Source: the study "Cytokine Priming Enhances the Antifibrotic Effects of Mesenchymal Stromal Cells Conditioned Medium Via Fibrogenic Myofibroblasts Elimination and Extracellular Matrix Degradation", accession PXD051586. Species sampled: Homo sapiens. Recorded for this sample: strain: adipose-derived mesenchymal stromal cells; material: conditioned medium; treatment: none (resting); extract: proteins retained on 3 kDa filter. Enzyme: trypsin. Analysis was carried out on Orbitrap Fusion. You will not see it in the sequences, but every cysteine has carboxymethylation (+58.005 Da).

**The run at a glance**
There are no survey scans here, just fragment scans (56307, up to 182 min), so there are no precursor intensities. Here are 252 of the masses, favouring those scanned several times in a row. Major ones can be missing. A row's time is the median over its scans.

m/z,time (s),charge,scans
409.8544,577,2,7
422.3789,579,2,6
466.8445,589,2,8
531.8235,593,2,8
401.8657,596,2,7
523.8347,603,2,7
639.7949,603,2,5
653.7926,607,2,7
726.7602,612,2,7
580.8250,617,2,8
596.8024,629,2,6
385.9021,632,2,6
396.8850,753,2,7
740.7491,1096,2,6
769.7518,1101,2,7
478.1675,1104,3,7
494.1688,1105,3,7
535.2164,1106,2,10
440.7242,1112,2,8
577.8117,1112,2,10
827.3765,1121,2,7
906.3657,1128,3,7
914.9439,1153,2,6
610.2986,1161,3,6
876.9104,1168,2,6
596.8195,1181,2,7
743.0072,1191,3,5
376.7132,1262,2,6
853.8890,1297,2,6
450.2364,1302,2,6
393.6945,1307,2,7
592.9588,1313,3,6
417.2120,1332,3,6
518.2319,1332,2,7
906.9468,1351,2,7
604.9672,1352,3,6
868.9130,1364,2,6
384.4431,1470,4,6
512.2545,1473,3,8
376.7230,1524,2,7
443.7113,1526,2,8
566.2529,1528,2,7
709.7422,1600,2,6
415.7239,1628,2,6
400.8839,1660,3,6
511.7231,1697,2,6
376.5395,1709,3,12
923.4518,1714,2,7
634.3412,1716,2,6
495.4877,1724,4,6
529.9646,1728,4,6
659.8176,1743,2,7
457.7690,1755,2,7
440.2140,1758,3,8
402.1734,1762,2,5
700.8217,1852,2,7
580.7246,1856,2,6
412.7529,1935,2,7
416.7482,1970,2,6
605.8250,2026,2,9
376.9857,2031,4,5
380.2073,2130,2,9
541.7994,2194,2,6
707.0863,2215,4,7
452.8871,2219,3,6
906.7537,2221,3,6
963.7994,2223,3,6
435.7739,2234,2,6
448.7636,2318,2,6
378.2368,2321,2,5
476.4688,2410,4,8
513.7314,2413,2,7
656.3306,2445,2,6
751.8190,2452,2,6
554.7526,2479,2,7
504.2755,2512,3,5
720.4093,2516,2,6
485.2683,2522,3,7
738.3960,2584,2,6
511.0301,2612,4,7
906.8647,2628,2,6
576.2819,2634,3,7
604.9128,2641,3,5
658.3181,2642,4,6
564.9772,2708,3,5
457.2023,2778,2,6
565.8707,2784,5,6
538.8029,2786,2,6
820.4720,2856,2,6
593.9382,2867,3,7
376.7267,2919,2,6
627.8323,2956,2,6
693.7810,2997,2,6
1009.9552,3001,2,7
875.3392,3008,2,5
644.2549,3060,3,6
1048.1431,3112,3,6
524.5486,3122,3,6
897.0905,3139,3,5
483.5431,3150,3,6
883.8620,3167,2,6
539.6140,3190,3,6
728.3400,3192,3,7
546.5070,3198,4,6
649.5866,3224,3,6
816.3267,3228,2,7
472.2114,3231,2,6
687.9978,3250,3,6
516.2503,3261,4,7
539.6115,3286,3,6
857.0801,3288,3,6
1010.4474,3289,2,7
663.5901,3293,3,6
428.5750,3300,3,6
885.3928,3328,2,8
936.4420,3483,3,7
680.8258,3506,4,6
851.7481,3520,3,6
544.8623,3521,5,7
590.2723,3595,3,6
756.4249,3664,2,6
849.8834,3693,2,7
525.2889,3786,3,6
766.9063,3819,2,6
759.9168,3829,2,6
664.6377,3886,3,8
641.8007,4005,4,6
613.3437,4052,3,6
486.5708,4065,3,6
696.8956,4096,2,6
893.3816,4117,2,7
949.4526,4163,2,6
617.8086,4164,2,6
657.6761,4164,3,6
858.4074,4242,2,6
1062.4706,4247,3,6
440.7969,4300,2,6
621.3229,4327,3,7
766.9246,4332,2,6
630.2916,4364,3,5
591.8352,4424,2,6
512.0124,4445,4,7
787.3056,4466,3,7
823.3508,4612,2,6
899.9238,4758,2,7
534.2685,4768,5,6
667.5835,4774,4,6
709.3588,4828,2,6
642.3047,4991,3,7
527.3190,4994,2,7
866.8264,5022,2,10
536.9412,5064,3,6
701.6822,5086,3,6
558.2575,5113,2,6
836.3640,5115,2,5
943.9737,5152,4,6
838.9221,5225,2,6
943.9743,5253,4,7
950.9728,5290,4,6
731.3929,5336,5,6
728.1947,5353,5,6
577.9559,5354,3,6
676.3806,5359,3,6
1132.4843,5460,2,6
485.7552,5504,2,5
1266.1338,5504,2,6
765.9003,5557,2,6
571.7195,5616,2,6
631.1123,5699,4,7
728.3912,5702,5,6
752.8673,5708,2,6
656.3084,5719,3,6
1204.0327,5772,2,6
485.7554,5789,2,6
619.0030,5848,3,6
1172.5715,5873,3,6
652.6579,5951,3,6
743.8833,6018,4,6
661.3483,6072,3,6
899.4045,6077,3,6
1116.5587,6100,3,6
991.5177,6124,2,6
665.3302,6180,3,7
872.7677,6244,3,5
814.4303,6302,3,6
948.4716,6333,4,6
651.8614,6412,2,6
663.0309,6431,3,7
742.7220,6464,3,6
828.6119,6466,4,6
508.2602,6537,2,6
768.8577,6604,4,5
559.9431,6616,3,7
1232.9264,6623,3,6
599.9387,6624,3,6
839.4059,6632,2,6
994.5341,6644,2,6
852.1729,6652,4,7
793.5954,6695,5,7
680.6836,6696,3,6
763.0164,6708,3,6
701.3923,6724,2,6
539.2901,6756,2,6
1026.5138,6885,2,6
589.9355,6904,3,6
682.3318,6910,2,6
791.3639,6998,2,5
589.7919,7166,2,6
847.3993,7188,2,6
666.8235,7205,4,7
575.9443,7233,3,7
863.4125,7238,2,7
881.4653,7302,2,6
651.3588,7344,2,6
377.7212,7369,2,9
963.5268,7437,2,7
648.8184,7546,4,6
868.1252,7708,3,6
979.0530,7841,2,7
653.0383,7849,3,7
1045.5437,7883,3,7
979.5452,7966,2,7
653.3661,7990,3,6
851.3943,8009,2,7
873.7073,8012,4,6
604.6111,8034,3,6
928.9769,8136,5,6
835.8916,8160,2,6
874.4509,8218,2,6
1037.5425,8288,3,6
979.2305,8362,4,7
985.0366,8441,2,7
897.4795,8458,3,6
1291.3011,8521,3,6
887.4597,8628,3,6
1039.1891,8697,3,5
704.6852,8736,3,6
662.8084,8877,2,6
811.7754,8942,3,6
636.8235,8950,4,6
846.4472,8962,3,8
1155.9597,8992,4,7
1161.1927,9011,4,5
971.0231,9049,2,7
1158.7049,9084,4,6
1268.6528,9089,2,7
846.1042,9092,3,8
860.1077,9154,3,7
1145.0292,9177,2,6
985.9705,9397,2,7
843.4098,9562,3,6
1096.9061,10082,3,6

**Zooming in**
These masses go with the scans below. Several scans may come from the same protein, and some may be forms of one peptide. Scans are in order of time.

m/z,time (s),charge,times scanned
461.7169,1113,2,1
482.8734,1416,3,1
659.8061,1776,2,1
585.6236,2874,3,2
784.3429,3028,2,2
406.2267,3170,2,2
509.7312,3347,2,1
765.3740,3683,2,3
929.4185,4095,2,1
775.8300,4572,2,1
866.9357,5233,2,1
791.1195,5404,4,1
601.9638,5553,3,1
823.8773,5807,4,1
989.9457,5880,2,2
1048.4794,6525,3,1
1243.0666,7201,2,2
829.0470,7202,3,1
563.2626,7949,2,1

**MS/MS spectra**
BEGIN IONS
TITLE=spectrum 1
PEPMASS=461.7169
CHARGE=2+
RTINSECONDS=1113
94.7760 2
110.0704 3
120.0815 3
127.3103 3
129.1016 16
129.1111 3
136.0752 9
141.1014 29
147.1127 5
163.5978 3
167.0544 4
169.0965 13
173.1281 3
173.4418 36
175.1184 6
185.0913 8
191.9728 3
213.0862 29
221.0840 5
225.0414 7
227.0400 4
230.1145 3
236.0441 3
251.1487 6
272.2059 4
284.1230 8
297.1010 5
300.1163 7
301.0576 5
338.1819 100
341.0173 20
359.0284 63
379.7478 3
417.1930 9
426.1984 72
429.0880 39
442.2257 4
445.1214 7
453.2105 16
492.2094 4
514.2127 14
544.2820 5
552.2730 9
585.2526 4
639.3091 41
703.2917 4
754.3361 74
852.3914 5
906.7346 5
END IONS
Peptide: APDSVDYR (very high)
From: Cathepsin K (CTSK, P43235)
Assigned peaks: immonium Y = 136.0752, a2+ = 141.1014, b2+ = 169.0965, y1+ = 175.1184, internal-PD-CO = 185.0913, internal-PD = 213.0862, b3+ = 284.1230, internal-PDS = 300.1163, y2+ = 338.1819, y7-H2O++ = 417.1930, y7++ = 426.1984, y3+ = 453.2105, internal-PDSVD = 514.2127, y4+ = 552.2730, b6+ = 585.2526, y5+ = 639.3091, y6+ = 754.3361

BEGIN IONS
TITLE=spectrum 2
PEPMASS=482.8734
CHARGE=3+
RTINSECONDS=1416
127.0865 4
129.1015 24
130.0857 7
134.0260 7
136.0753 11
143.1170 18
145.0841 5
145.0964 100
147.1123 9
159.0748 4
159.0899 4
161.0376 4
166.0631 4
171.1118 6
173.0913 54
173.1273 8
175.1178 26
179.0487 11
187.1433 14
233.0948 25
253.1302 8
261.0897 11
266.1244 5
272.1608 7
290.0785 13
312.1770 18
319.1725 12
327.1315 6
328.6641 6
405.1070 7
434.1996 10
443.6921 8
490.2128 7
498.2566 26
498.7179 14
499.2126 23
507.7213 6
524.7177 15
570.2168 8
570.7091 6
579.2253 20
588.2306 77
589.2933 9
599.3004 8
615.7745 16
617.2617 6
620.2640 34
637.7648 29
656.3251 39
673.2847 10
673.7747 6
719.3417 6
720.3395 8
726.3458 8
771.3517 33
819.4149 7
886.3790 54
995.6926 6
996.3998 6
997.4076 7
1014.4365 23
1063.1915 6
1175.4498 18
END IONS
Peptide: TAVCQDDGTWHR (very high)
From: Complement C1r subcomponent (C1R, P00736)
Assigned peaks: internal-AV-CO = 143.1170, a2+ = 145.0964, internal-GT = 159.0748, immonium W = 159.0899, internal-AV = 171.1118, b2+ = 173.0913, y1+ = 175.1178, internal-VC-CO = 233.0948, internal-VC = 261.0897, b3+ = 272.1608, internal-CQ = 290.0785, y2+ = 312.1770, y5++ = 328.6641, internal-CQD = 405.1070, y7++ = 443.6921, y3+ = 498.2566, y8-H2O++ = 498.7179, y8-NH3++ = 499.2126, y8++ = 507.7213, y9-H2O++ = 579.2253, y9++ = 588.2306, y4+ = 599.3004, y10++ = 637.7648, y5+ = 656.3251, y11++ = 673.2847, y6+ = 771.3517, y7+ = 886.3790, y8-NH3+ = 997.4076, y8+ = 1014.4365, y9+ = 1175.4498

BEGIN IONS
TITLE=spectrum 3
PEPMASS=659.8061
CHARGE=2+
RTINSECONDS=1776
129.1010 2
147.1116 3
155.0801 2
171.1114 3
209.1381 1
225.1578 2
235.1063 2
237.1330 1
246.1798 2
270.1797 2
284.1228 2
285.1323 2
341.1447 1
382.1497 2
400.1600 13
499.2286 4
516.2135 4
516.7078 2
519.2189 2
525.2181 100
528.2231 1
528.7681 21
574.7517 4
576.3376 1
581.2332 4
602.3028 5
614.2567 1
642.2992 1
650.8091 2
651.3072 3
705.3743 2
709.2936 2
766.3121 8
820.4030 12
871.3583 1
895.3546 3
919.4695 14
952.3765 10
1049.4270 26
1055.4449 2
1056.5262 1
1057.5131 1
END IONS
Peptide: QAVRSYNSEVK with a calcium ion in place of two protons (+37.947 Da) (unlocalised) (very low)
From: CD109 antigen (CD109, Q6YHK3), if the peptide is right
Assigned peaks: y1-H2O+ = 129.1010, y1+ = 147.1116, y2+ = 246.1798, b9-H2O++ = 528.2231, y5+ = 614.2567, parent-H2O++ = 650.8091, parent-H2O++ isotope = 651.3072, b6+ = 705.3743

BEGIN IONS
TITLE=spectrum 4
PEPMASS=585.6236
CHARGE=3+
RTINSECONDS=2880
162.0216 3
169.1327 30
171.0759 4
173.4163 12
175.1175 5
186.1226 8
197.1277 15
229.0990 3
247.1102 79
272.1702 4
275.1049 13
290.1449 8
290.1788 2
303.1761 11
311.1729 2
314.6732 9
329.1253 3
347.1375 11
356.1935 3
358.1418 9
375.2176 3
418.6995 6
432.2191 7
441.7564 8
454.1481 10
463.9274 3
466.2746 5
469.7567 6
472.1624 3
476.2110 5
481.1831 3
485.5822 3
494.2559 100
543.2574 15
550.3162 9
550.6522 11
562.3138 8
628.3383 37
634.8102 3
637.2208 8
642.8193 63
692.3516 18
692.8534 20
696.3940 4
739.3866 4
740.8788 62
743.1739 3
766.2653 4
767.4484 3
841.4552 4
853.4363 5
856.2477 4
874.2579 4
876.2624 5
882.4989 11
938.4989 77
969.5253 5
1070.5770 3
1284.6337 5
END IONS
Peptide: CLPVCGKPVNPVEQR (very high)
From: Complement C1r subcomponent (C1R, P00736)
Assigned peaks: internal-PV-CO = 169.1327, y1+ = 175.1175, internal-GK = 186.1226, internal-PV = 197.1277, a2+ = 247.1102, b2+ = 275.1049, y2+ = 303.1761, internal-PVN = 311.1729, y5++ = 314.6732, internal-CGK = 347.1375, internal-PVC = 358.1418, y3+ = 432.2191, y8++ = 469.7567, y13+++ = 494.2559, internal-PVCGK = 543.2574, y10++ = 562.3138, y5+ = 628.3383, y11++ = 642.8193, y12++ = 692.3516, y12++ isotope = 692.8534, y13++ = 740.8788, y7+ = 841.4552, y8+ = 938.4989, y11+ = 1284.6337

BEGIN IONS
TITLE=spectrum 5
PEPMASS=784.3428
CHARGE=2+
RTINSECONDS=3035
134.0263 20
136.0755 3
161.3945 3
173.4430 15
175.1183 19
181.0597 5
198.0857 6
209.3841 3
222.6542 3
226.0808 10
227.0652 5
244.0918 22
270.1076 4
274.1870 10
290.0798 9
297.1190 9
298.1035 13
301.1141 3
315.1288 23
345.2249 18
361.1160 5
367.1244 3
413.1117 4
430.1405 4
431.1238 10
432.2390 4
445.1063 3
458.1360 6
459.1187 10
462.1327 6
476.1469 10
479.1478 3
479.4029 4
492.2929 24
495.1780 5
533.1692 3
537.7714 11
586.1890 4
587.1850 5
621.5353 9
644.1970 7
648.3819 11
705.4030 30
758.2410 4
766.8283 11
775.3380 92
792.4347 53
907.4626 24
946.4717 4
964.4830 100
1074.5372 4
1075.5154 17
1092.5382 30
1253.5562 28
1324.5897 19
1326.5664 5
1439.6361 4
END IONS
Peptide: QDACQGDSGGVFAVR (very high)
From: Complement C1r subcomponent (C1R, P00736)
Assigned peaks: y1+ = 175.1183, b2-H2O+ = 226.0808, b2-NH3+ = 227.0652, b2+ = 244.0918, y2+ = 274.1870, internal-CQ = 290.0798, b3-H2O+ = 297.1190, b3-NH3+ = 298.1035, internal-QGD = 301.1141, b3+ = 315.1288, y3+ = 345.2249, internal-ACQ = 361.1160, b4-H2O+ = 458.1360, b4-NH3+ = 459.1187, b4+ = 476.1469, y4+ = 492.2929, y11-H2O++ = 537.7714, b5-H2O+ = 586.1890, b6-NH3+ = 644.1970, y6+ = 648.3819, y7+ = 705.4030, b7-H2O+ = 758.2410, parent-H2O++ = 775.3380, y8+ = 792.4347, y9+ = 907.4626, y10-H2O+ = 946.4717, y10+ = 964.4830, y11-H2O+ = 1074.5372, y11-NH3+ = 1075.5154, y11+ = 1092.5382, y12+ = 1253.5562, y13+ = 1324.5897, y14+ = 1439.6361

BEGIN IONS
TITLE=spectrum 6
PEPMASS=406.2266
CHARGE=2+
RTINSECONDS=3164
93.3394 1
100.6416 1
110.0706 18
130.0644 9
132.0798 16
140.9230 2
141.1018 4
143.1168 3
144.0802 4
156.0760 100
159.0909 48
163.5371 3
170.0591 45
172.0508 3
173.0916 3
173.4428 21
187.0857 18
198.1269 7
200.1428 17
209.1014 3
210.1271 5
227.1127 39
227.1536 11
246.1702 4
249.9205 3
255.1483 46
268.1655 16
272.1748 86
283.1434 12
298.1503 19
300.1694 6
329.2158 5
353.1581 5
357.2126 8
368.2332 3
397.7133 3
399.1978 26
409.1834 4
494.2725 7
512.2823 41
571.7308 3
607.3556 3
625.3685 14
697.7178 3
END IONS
Peptide: WILTAAH (very high)
From: Complement C1r subcomponent (C1R, P00736) (or a close relative)
Assigned peaks: immonium H = 110.0706, y1+ = 156.0760, immonium W = 159.0909, internal-TA = 173.0916, y2-H2O+ = 209.1014, y2+ = 227.1127, a2+ = 272.1748, y3+ = 298.1503, b2+ = 300.1694, internal-LTAA = 357.2126, parent-NH3++ = 397.7133, y4+ = 399.1978, y5-H2O+ = 494.2725, y5+ = 512.2823, y6-H2O+ = 607.3556, y6+ = 625.3685

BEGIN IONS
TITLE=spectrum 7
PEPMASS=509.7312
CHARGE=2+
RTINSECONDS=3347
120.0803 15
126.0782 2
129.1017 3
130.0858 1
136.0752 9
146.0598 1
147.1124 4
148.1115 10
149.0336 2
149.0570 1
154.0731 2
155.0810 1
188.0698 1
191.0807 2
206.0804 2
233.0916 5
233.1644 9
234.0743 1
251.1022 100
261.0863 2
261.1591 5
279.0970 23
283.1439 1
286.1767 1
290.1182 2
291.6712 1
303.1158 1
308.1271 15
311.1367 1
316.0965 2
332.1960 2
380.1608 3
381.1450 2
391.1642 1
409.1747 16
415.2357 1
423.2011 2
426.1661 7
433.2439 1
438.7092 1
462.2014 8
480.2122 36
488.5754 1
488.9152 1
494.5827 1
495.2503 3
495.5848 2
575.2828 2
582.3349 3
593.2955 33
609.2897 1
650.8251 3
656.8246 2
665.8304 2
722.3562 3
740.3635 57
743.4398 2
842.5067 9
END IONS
Peptide: DYFIATCK (very high)
From: Complement C1r subcomponent (C1R, P00736)
Assigned peaks: immonium F = 120.0803, y1-H2O+ = 129.1017, y1-NH3+ = 130.0858, immonium Y = 136.0752, y1+ = 147.1124, internal-FI-CO = 233.1644, a2+ = 251.1022, b2-H2O+ = 261.0863, internal-FI = 261.1591, b2+ = 279.0970, internal-YF-CO = 283.1439, internal-IAT = 286.1767, y2-H2O+ = 290.1182, y2+ = 308.1271, internal-YF = 311.1367, internal-FIA = 332.1960, y3-H2O+ = 391.1642, y3+ = 409.1747, b3+ = 426.1661, internal-FIAT = 433.2439, y4-H2O+ = 462.2014, y4+ = 480.2122, y5-H2O+ = 575.2828, y5+ = 593.2955, y6-H2O+ = 722.3562, y6+ = 740.3635

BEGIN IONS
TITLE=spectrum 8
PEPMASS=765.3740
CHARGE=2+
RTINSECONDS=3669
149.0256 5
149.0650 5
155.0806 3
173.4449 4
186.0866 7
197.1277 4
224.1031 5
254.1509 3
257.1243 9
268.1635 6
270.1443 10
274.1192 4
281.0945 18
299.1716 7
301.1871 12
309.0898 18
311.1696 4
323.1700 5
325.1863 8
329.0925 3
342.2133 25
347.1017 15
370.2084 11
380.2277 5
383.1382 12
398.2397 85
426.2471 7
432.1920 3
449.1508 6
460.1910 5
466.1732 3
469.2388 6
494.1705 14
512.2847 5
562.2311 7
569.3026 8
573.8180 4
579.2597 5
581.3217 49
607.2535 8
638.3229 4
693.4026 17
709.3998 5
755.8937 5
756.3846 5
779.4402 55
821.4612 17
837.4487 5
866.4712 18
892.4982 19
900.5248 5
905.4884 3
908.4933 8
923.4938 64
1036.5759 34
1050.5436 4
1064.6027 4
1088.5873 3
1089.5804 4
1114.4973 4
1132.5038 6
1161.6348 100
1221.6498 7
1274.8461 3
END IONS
Peptide: FCGQLGSPLGNPPGK (very high)
From: Complement C1r subcomponent (C1R, P00736)
Assigned peaks: internal-PG = 155.0806, internal-GQ = 186.0866, internal-PLG = 268.1635, a2+ = 281.0945, internal-GQL = 299.1716, y3+ = 301.1871, b2+ = 309.0898, internal-CGQ = 347.1017, y4-H2O+ = 380.2277, y4+ = 398.2397, a4+ = 466.1732, b4+ = 494.1705, y5+ = 512.2847, y6+ = 569.3026, y12-H2O++ = 573.8180, a5+ = 579.2597, b5+ = 607.2535, y8+ = 779.4402, y9+ = 866.4712, y10-H2O+ = 905.4884, y10+ = 923.4938, y11+ = 1036.5759, b11-H2O+ = 1114.4973, b11+ = 1132.5038, y13+ = 1221.6498

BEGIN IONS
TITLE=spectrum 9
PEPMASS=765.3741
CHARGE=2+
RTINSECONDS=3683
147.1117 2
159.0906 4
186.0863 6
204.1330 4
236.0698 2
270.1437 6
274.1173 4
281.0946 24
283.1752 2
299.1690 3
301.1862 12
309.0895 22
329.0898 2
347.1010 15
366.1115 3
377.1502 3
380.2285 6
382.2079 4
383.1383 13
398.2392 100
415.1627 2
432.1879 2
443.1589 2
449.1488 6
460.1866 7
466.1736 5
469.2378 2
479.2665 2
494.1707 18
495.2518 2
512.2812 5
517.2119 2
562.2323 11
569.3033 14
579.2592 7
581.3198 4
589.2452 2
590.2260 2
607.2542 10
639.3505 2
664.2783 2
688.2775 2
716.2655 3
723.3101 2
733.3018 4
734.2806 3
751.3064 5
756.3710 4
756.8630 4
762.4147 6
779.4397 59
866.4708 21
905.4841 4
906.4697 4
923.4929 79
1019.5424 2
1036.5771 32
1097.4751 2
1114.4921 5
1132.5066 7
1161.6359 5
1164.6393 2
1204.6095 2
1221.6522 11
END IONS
The same precursor as scan 8 and at about the same time. Shared peaks include scan 8's y4+, y5+, y6+, y8+, y9+, y10+, y11+ and y13+.
Peptide: FCGQLGSPLGNPPGK (very high)
From: Complement C1r subcomponent (C1R, P00736)
Assigned peaks: y1+ = 147.1117, internal-GQ = 186.0863, y2+ = 204.1330, a2+ = 281.0946, y3-H2O+ = 283.1752, internal-GQL = 299.1690, y3+ = 301.1862, b2+ = 309.0895, internal-CGQ = 347.1010, b3+ = 366.1115, y4-H2O+ = 380.2285, internal-PLGN = 382.2079, y4+ = 398.2392, internal-CGQL = 460.1866, a4+ = 466.1736, b4+ = 494.1707, y5-NH3+ = 495.2518, y5+ = 512.2812, y6+ = 569.3033, a5+ = 579.2592, b5-H2O+ = 589.2452, b5-NH3+ = 590.2260, b5+ = 607.2542, b6+ = 664.2783, a7+ = 723.3101, b7-H2O+ = 733.3018, b7-NH3+ = 734.2806, b7+ = 751.3064, parent-H2O++ = 756.3710, parent-NH3++ = 756.8630, y8-NH3+ = 762.4147, y8+ = 779.4397, y9+ = 866.4708, y10-H2O+ = 905.4841, y10-NH3+ = 906.4697, y10+ = 923.4929, y11-NH3+ = 1019.5424, y11+ = 1036.5771, b11-H2O+ = 1114.4921, b11+ = 1132.5066, y12+ = 1164.6393, y13+ = 1221.6522

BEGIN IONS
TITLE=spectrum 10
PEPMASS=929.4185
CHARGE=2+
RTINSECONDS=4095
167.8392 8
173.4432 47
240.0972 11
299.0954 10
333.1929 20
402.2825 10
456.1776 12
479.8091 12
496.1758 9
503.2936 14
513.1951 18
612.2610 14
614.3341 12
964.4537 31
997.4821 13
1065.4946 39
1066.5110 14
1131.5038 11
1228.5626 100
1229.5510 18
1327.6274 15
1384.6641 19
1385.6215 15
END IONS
Peptide: ESEQGVYTCTAQGIWK (high)
From: Complement C1r subcomponent (C1R, P00736)
Assigned peaks: y2+ = 333.1929, b4-H2O+ = 456.1776, y4+ = 503.2936, b5-H2O+ = 513.1951, b6-H2O+ = 612.2610, y5-NH3+ = 614.3341, y8+ = 964.4537, y9+ = 1065.4946, y10+ = 1228.5626, y11+ = 1327.6274, y12+ = 1384.6641

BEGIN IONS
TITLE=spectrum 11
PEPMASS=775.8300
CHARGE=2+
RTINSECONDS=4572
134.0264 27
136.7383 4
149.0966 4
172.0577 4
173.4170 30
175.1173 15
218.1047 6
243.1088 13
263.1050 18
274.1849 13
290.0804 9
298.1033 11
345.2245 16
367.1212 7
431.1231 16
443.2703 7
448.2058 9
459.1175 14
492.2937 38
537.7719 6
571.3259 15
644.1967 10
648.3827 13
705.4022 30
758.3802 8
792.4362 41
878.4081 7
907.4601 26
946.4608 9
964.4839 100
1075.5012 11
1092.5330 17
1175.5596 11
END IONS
Compared with scan 5, the neutral mass is about 17.03 Da lighter. Shared peaks include that scan's y3+, y4+, y6+, y7+, y8+, y9+, y10+ and y11+. Moved by the same mass: that scan's b3+ to 298.1033, b4+ to 459.1175.
Peptide: [Gln->pyro-Glu]-QDACQGDSGGVFAVR (very high)
From: Complement C1r subcomponent (C1R, P00736)
Assigned peaks: y1+ = 175.1173, y2+ = 274.1849, internal-CQ = 290.0804, b3+ = 298.1033, y3+ = 345.2245, a4+ = 431.1231, b4+ = 459.1175, y4+ = 492.2937, y11-H2O++ = 537.7719, b6+ = 644.1967, y6+ = 648.3827, y7+ = 705.4022, y8+ = 792.4362, y9+ = 907.4601, y10+ = 964.4839, y11+ = 1092.5330

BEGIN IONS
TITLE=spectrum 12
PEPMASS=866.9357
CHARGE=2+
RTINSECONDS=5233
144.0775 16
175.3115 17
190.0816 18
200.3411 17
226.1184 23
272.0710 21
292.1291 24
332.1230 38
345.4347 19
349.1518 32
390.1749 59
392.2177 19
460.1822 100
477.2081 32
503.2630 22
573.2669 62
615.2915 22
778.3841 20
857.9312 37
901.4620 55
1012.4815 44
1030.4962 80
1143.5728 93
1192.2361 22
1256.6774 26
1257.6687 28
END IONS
Peptide: QGYQLIEGNQVLHSF (very high)
From: Complement C1r subcomponent (C1R, P00736)
Assigned peaks: internal-YQ = 292.1291, b3-NH3+ = 332.1230, b3+ = 349.1518, y3+ = 390.1749, b4-NH3+ = 460.1822, b4+ = 477.2081, y4+ = 503.2630, b5-NH3+ = 573.2669, parent-H2O++ = 857.9312, y8+ = 901.4620, y9-H2O+ = 1012.4815, y9+ = 1030.4962, y10+ = 1143.5728, y11+ = 1256.6774

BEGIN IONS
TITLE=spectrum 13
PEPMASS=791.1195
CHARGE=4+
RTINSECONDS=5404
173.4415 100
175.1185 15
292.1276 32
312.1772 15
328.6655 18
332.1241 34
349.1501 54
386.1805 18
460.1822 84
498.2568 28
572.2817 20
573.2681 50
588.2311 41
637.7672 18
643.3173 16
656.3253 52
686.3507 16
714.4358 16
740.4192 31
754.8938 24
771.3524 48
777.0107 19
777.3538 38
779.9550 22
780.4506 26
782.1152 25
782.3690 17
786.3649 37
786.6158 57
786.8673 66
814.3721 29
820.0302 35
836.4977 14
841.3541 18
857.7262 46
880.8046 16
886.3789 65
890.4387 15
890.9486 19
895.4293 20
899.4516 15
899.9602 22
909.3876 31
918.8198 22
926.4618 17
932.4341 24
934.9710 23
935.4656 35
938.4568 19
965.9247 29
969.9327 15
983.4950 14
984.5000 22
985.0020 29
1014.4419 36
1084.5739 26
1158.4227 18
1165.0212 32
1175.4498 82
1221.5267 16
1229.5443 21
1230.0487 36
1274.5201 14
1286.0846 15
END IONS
Peptide: QGYQLIEGNQVLHSFTAVCQDDGTWHR at M+1 (very high)
From: Complement C1r subcomponent (C1R, P00736)
Assigned peaks: y1+ = 175.1185, internal-YQ = 292.1276, y2+ = 312.1772, y5++ = 328.6655, b3-NH3+ = 332.1241, b3+ = 349.1501, y6++ = 386.1805, b4-NH3+ = 460.1822, y3+ = 498.2568, b5-H2O+ = 572.2817, b5-NH3+ = 573.2681, y9++ = 588.2311, y10++ = 637.7672, y5+ = 656.3253, b6-NH3+ = 686.3507, y6+ = 771.3524, y20+++ = 777.0107, parent-H2O++++ = 786.3649, parent-NH3++++ = 786.6158, parent-NH3++++ isotope = 786.8673, y21+++ = 820.0302, y22+++ = 857.7262, y7+ = 886.3789, y23+++ = 895.4293, b16-H2O++ = 899.4516, b16-H2O++ isotope = 899.9602, y15++ = 909.3876, b17-H2O++ = 934.9710, b17-NH3++ = 935.4656, y16++ = 965.9247, b18-H2O++ = 984.5000, b18-NH3++ = 985.0020, y8+ = 1014.4419, y9-NH3+ = 1158.4227, y20++ = 1165.0212, y9+ = 1175.4498, y21++ = 1229.5443, y21++ isotope = 1230.0487, y10+ = 1274.5201, y22++ = 1286.0846

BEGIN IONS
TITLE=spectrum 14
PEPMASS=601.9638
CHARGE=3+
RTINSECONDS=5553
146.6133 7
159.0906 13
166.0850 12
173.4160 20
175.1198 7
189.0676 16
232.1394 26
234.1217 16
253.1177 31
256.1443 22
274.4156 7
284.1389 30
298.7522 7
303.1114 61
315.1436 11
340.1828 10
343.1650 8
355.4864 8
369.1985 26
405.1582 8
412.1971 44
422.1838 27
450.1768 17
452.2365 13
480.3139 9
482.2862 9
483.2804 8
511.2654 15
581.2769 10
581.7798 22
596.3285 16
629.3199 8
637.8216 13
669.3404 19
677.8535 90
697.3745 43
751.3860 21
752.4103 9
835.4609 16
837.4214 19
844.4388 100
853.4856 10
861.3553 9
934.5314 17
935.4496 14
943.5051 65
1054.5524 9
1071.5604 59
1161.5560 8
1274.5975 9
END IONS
Peptide: MGNFPWQVFTNIHGR (very high)
From: Complement C1r subcomponent (C1R, P00736)
Assigned peaks: immonium W = 159.0906, y1+ = 175.1198, b2+ = 189.0676, y2+ = 232.1394, internal-PW-CO = 256.1443, internal-PW = 284.1389, b3+ = 303.1114, internal-WQ = 315.1436, y6-H2O++ = 340.1828, y3+ = 369.1985, internal-PWQ = 412.1971, a4+ = 422.1838, b4+ = 450.1768, y4+ = 482.2862, internal-PWQV = 511.2654, y5+ = 596.3285, y10++ = 629.3199, y11-NH3++ = 669.3404, y11++ = 677.8535, y6+ = 697.3745, y12++ = 751.3860, y7+ = 844.4388, b7+ = 861.3553, y8+ = 943.5051, y9-NH3+ = 1054.5524, y9+ = 1071.5604

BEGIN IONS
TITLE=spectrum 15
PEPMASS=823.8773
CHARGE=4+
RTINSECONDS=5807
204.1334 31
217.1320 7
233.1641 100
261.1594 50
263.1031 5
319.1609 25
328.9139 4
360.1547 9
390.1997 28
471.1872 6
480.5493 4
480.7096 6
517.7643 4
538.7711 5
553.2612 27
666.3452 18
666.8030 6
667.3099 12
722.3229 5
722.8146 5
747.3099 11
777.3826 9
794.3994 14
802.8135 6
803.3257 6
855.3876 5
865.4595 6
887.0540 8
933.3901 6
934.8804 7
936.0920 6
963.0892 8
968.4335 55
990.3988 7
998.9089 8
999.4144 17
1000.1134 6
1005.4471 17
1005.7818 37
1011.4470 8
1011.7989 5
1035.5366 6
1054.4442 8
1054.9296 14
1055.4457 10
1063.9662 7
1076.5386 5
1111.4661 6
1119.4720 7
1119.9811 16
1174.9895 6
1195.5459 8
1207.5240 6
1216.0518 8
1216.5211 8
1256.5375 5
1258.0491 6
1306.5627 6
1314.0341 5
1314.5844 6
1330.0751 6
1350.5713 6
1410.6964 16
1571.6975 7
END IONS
Peptide: FLEPFDIDDHQQVHCPYDQLQIYAN[Deamidated]GK (very high)
From: Complement C1r subcomponent (C1R, P00736)
Assigned peaks: y2+ = 204.1334, a2+ = 233.1641, b2+ = 261.1594, internal-FD = 263.1031, y3+ = 319.1609, internal-PFD = 360.1547, b3+ = 390.1997, y5+ = 553.2612, y6+ = 666.3452, y7-NH3+ = 777.3826, y7+ = 794.3994, y22+++ = 887.0540, b15-NH3++ = 933.3901, y23+++ = 936.0920, y16++ = 968.4335, y25+++ = 1011.4470, y9+ = 1035.5366, y20-NH3++ = 1207.5240, y20++ = 1216.0518, y22++ = 1330.0751, y12+ = 1410.6964, y13+ = 1571.6975

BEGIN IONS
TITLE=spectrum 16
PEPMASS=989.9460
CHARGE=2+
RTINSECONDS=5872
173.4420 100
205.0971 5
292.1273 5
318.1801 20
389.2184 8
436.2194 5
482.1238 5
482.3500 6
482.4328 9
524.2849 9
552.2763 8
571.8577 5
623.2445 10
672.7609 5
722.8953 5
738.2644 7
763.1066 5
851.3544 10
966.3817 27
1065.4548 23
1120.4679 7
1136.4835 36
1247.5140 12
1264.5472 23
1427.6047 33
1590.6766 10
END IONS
Peptide: GFLAYYQAVDLDECASR (very high)
From: Complement C1r subcomponent (C1R, P00736)
Assigned peaks: b2+ = 205.0971, internal-YQ = 292.1273, b3+ = 318.1801, b4+ = 389.2184, a5+ = 524.2849, b5+ = 552.2763, y5+ = 623.2445, y6+ = 738.2644, y7+ = 851.3544, y8+ = 966.3817, y9+ = 1065.4548, y10+ = 1136.4835, y11-NH3+ = 1247.5140, y11+ = 1264.5472, y12+ = 1427.6047, y13+ = 1590.6766

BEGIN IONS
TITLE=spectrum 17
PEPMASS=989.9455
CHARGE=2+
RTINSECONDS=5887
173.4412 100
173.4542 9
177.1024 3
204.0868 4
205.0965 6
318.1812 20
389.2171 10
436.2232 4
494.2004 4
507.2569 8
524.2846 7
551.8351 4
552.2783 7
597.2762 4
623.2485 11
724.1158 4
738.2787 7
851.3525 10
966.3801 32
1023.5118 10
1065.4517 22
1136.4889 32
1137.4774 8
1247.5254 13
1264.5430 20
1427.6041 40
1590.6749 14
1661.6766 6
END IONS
The same precursor as scan 16 and at about the same time. Recurring here: that scan's y6+, y7+, y8+, y9+, y10+, y11+, y12+ and y13+.
Peptide: GFLAYYQAVDLDECASR (very high)
From: Complement C1r subcomponent (C1R, P00736)
Assigned peaks: a2+ = 177.1024, b2+ = 205.0965, b3+ = 318.1812, b4+ = 389.2171, y4+ = 494.2004, a5+ = 524.2846, b5+ = 552.2783, y5+ = 623.2485, y6+ = 738.2787, y7+ = 851.3525, y8+ = 966.3801, y9+ = 1065.4517, y10+ = 1136.4889, y11-NH3+ = 1247.5254, y11+ = 1264.5430, y12+ = 1427.6041, y13+ = 1590.6749

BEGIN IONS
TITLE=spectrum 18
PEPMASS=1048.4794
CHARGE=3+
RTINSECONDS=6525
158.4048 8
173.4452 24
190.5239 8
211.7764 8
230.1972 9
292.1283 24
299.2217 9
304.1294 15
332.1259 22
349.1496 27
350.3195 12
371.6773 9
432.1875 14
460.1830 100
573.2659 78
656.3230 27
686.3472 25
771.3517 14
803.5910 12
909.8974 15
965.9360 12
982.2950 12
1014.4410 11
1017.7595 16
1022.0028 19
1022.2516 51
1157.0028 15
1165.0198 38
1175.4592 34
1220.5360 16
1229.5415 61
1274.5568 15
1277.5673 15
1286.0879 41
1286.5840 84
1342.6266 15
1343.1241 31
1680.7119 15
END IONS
Compared with scan 2, the neutral mass is about 1696.82 Da heavier. The peaks in common include scan 2's y5+, y6+, y8+ and y9+.
Peptide: [Gln->pyro-Glu]-QGYQLIEGNQVLHSFTAVCQDDGTWHR (high)
From: Complement C1r subcomponent (C1R, P00736)
Assigned peaks: internal-YQ = 292.1283, a3+ = 304.1294, b3+ = 332.1259, internal-GYQ = 349.1496, a4+ = 432.1875, b4+ = 460.1830, b5+ = 573.2659, y5+ = 656.3230, b6+ = 686.3472, y6+ = 771.3517, y16++ = 965.9360, y8+ = 1014.4410, y20++ = 1165.0198, y9+ = 1175.4592, y21-H2O++ = 1220.5360, y21++ = 1229.5415, y22-NH3++ = 1277.5673, y22++ = 1286.0879, y22++ isotope = 1286.5840, y23++ = 1342.6266, y23++ isotope = 1343.1241, y14+ = 1680.7119

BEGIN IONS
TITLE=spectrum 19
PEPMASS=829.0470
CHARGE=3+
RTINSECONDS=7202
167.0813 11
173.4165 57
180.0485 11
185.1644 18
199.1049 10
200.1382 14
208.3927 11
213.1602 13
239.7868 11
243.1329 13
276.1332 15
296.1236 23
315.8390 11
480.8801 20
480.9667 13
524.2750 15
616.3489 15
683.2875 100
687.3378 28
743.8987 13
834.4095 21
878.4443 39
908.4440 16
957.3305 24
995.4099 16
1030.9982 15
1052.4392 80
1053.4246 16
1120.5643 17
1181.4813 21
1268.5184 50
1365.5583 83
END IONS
Peptide: LVFQQFDLEPSEGCFYDYVK (very high)
From: Complement C1r subcomponent (C1R, P00736)
Assigned peaks: a2+ = 185.1644, b2+ = 213.1602, internal-LE = 243.1329, internal-FQ = 276.1332, y4+ = 524.2750, b5+ = 616.3489, y11++ = 683.2875, y5+ = 687.3378, y6+ = 834.4095, b7+ = 878.4443, y7+ = 995.4099, y8+ = 1052.4392, b9+ = 1120.5643, y9+ = 1181.4813, y10+ = 1268.5184, y11+ = 1365.5583

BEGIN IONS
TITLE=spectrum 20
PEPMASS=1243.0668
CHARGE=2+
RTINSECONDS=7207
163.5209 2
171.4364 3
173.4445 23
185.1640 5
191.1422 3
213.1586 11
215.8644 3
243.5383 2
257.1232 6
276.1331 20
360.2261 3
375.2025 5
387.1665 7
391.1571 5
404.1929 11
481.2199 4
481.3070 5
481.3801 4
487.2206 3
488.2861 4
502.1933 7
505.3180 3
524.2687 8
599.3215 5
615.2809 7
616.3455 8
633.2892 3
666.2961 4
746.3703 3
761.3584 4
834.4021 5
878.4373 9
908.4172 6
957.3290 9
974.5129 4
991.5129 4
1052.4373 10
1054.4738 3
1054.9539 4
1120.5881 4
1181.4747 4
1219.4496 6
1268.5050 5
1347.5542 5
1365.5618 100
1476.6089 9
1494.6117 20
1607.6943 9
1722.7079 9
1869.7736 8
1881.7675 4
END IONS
The same neutral mass as scan 19, in a different charge state and at about the same time. The peaks in common include scan 19's b5+, b7+, y4+, y6+, y8+, y9+, y10+ and y11+.
Peptide: LVFQQFDLEPSEGCFYDYVK (very high)
From: Complement C1r subcomponent (C1R, P00736)
Assigned peaks: a2+ = 185.1640, b2+ = 213.1586, internal-QQ = 257.1232, internal-FQ = 276.1331, b3+ = 360.2261, internal-VFQ = 375.2025, internal-QFD = 391.1571, internal-FQQ = 404.1929, b4+ = 488.2861, y4+ = 524.2687, b5-NH3+ = 599.3215, b5+ = 616.3455, y6+ = 834.4021, b7+ = 878.4373, b8+ = 991.5129, y8+ = 1052.4373, y17-NH3++ = 1054.9539, y9+ = 1181.4747, y10+ = 1268.5050, y11-H2O+ = 1347.5542, y11+ = 1365.5618, y12-H2O+ = 1476.6089, y12+ = 1494.6117, y13+ = 1607.6943, y14+ = 1722.7079, y15+ = 1869.7736

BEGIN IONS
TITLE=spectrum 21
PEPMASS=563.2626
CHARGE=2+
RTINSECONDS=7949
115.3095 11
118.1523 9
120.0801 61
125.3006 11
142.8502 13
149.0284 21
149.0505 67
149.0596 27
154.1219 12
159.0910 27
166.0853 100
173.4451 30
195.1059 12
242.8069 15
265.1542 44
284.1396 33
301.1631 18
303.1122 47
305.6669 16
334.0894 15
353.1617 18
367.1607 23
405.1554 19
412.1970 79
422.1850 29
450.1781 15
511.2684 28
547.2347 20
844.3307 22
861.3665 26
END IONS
Relative to scan 14, this peptide measures about 678.36 Da lighter. Recurring here: scan 14's b3+, b4+ and b7+. Moved by the same mass: scan 14's y7+ to 166.0853 (y1+ here), y8+ to 265.1542 (y2+ here).
Peptide: MGNFPWQVF (very high)
From: Complement C1r subcomponent (C1R, P00736)
Assigned peaks: immonium F = 120.0801, immonium W = 159.0910, y1+ = 166.0853, y2+ = 265.1542, internal-PW = 284.1396, b3+ = 303.1122, internal-PWQ = 412.1970, a4+ = 422.1850, b4+ = 450.1781, internal-PWQV = 511.2684, b5+ = 547.2347, b7-NH3+ = 844.3307, b7+ = 861.3665

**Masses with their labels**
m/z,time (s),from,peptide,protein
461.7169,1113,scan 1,APDSVDYR,CTSK
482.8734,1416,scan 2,TAVCQDDGTWHR,C1R
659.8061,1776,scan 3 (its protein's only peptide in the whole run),"QAVRSYNSEVK, carrying a calcium ion in place of two protons (+37.947 Da) at an undetermined site (only a guess)","CD109, if the peptide is right (rests on one peptide)"
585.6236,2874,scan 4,CLPVCGKPVNPVEQR,C1R
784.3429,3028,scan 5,QDACQGDSGGVFAVR,C1R
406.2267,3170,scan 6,WILTAAH,C1R (or a close relative)
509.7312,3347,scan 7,DYFIATCK,C1R
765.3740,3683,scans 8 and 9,FCGQLGSPLGNPPGK,C1R
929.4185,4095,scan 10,ESEQGVYTCTAQGIWK,C1R
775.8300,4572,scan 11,[Gln->pyro-Glu]-QDACQGDSGGVFAVR,C1R
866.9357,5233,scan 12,QGYQLIEGNQVLHSF,C1R
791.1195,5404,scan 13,QGYQLIEGNQVLHSFTAVCQDDGTWHR at M+1,C1R
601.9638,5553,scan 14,MGNFPWQVFTNIHGR,C1R
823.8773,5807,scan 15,FLEPFDIDDHQQVHCPYDQLQIYAN[Deamidated]GK,C1R
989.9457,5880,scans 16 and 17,GFLAYYQAVDLDECASR,C1R
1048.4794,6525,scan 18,[Gln->pyro-Glu]-QGYQLIEGNQVLHSFTAVCQDDGTWHR,C1R
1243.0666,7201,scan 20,LVFQQFDLEPSEGCFYDYVK,C1R
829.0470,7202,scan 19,LVFQQFDLEPSEGCFYDYVK,C1R
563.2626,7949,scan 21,MGNFPWQVF,C1R

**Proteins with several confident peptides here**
- Scans 2, 4, 5, 6, 7, 8, 9, 10, 11, 12, 13, 14, 15, 16, 17, 18, 19, 20 and 21: 14 peptides of Complement C1r subcomponent (C1R, P00736). These scans cover residues 58-77, 88-102, 133-149, 236-262, 332-366, 421-436, 447-461, 472-486, 496-502 and 647-661 of its 705 residues. 1 of the peptides could also come from a close relative.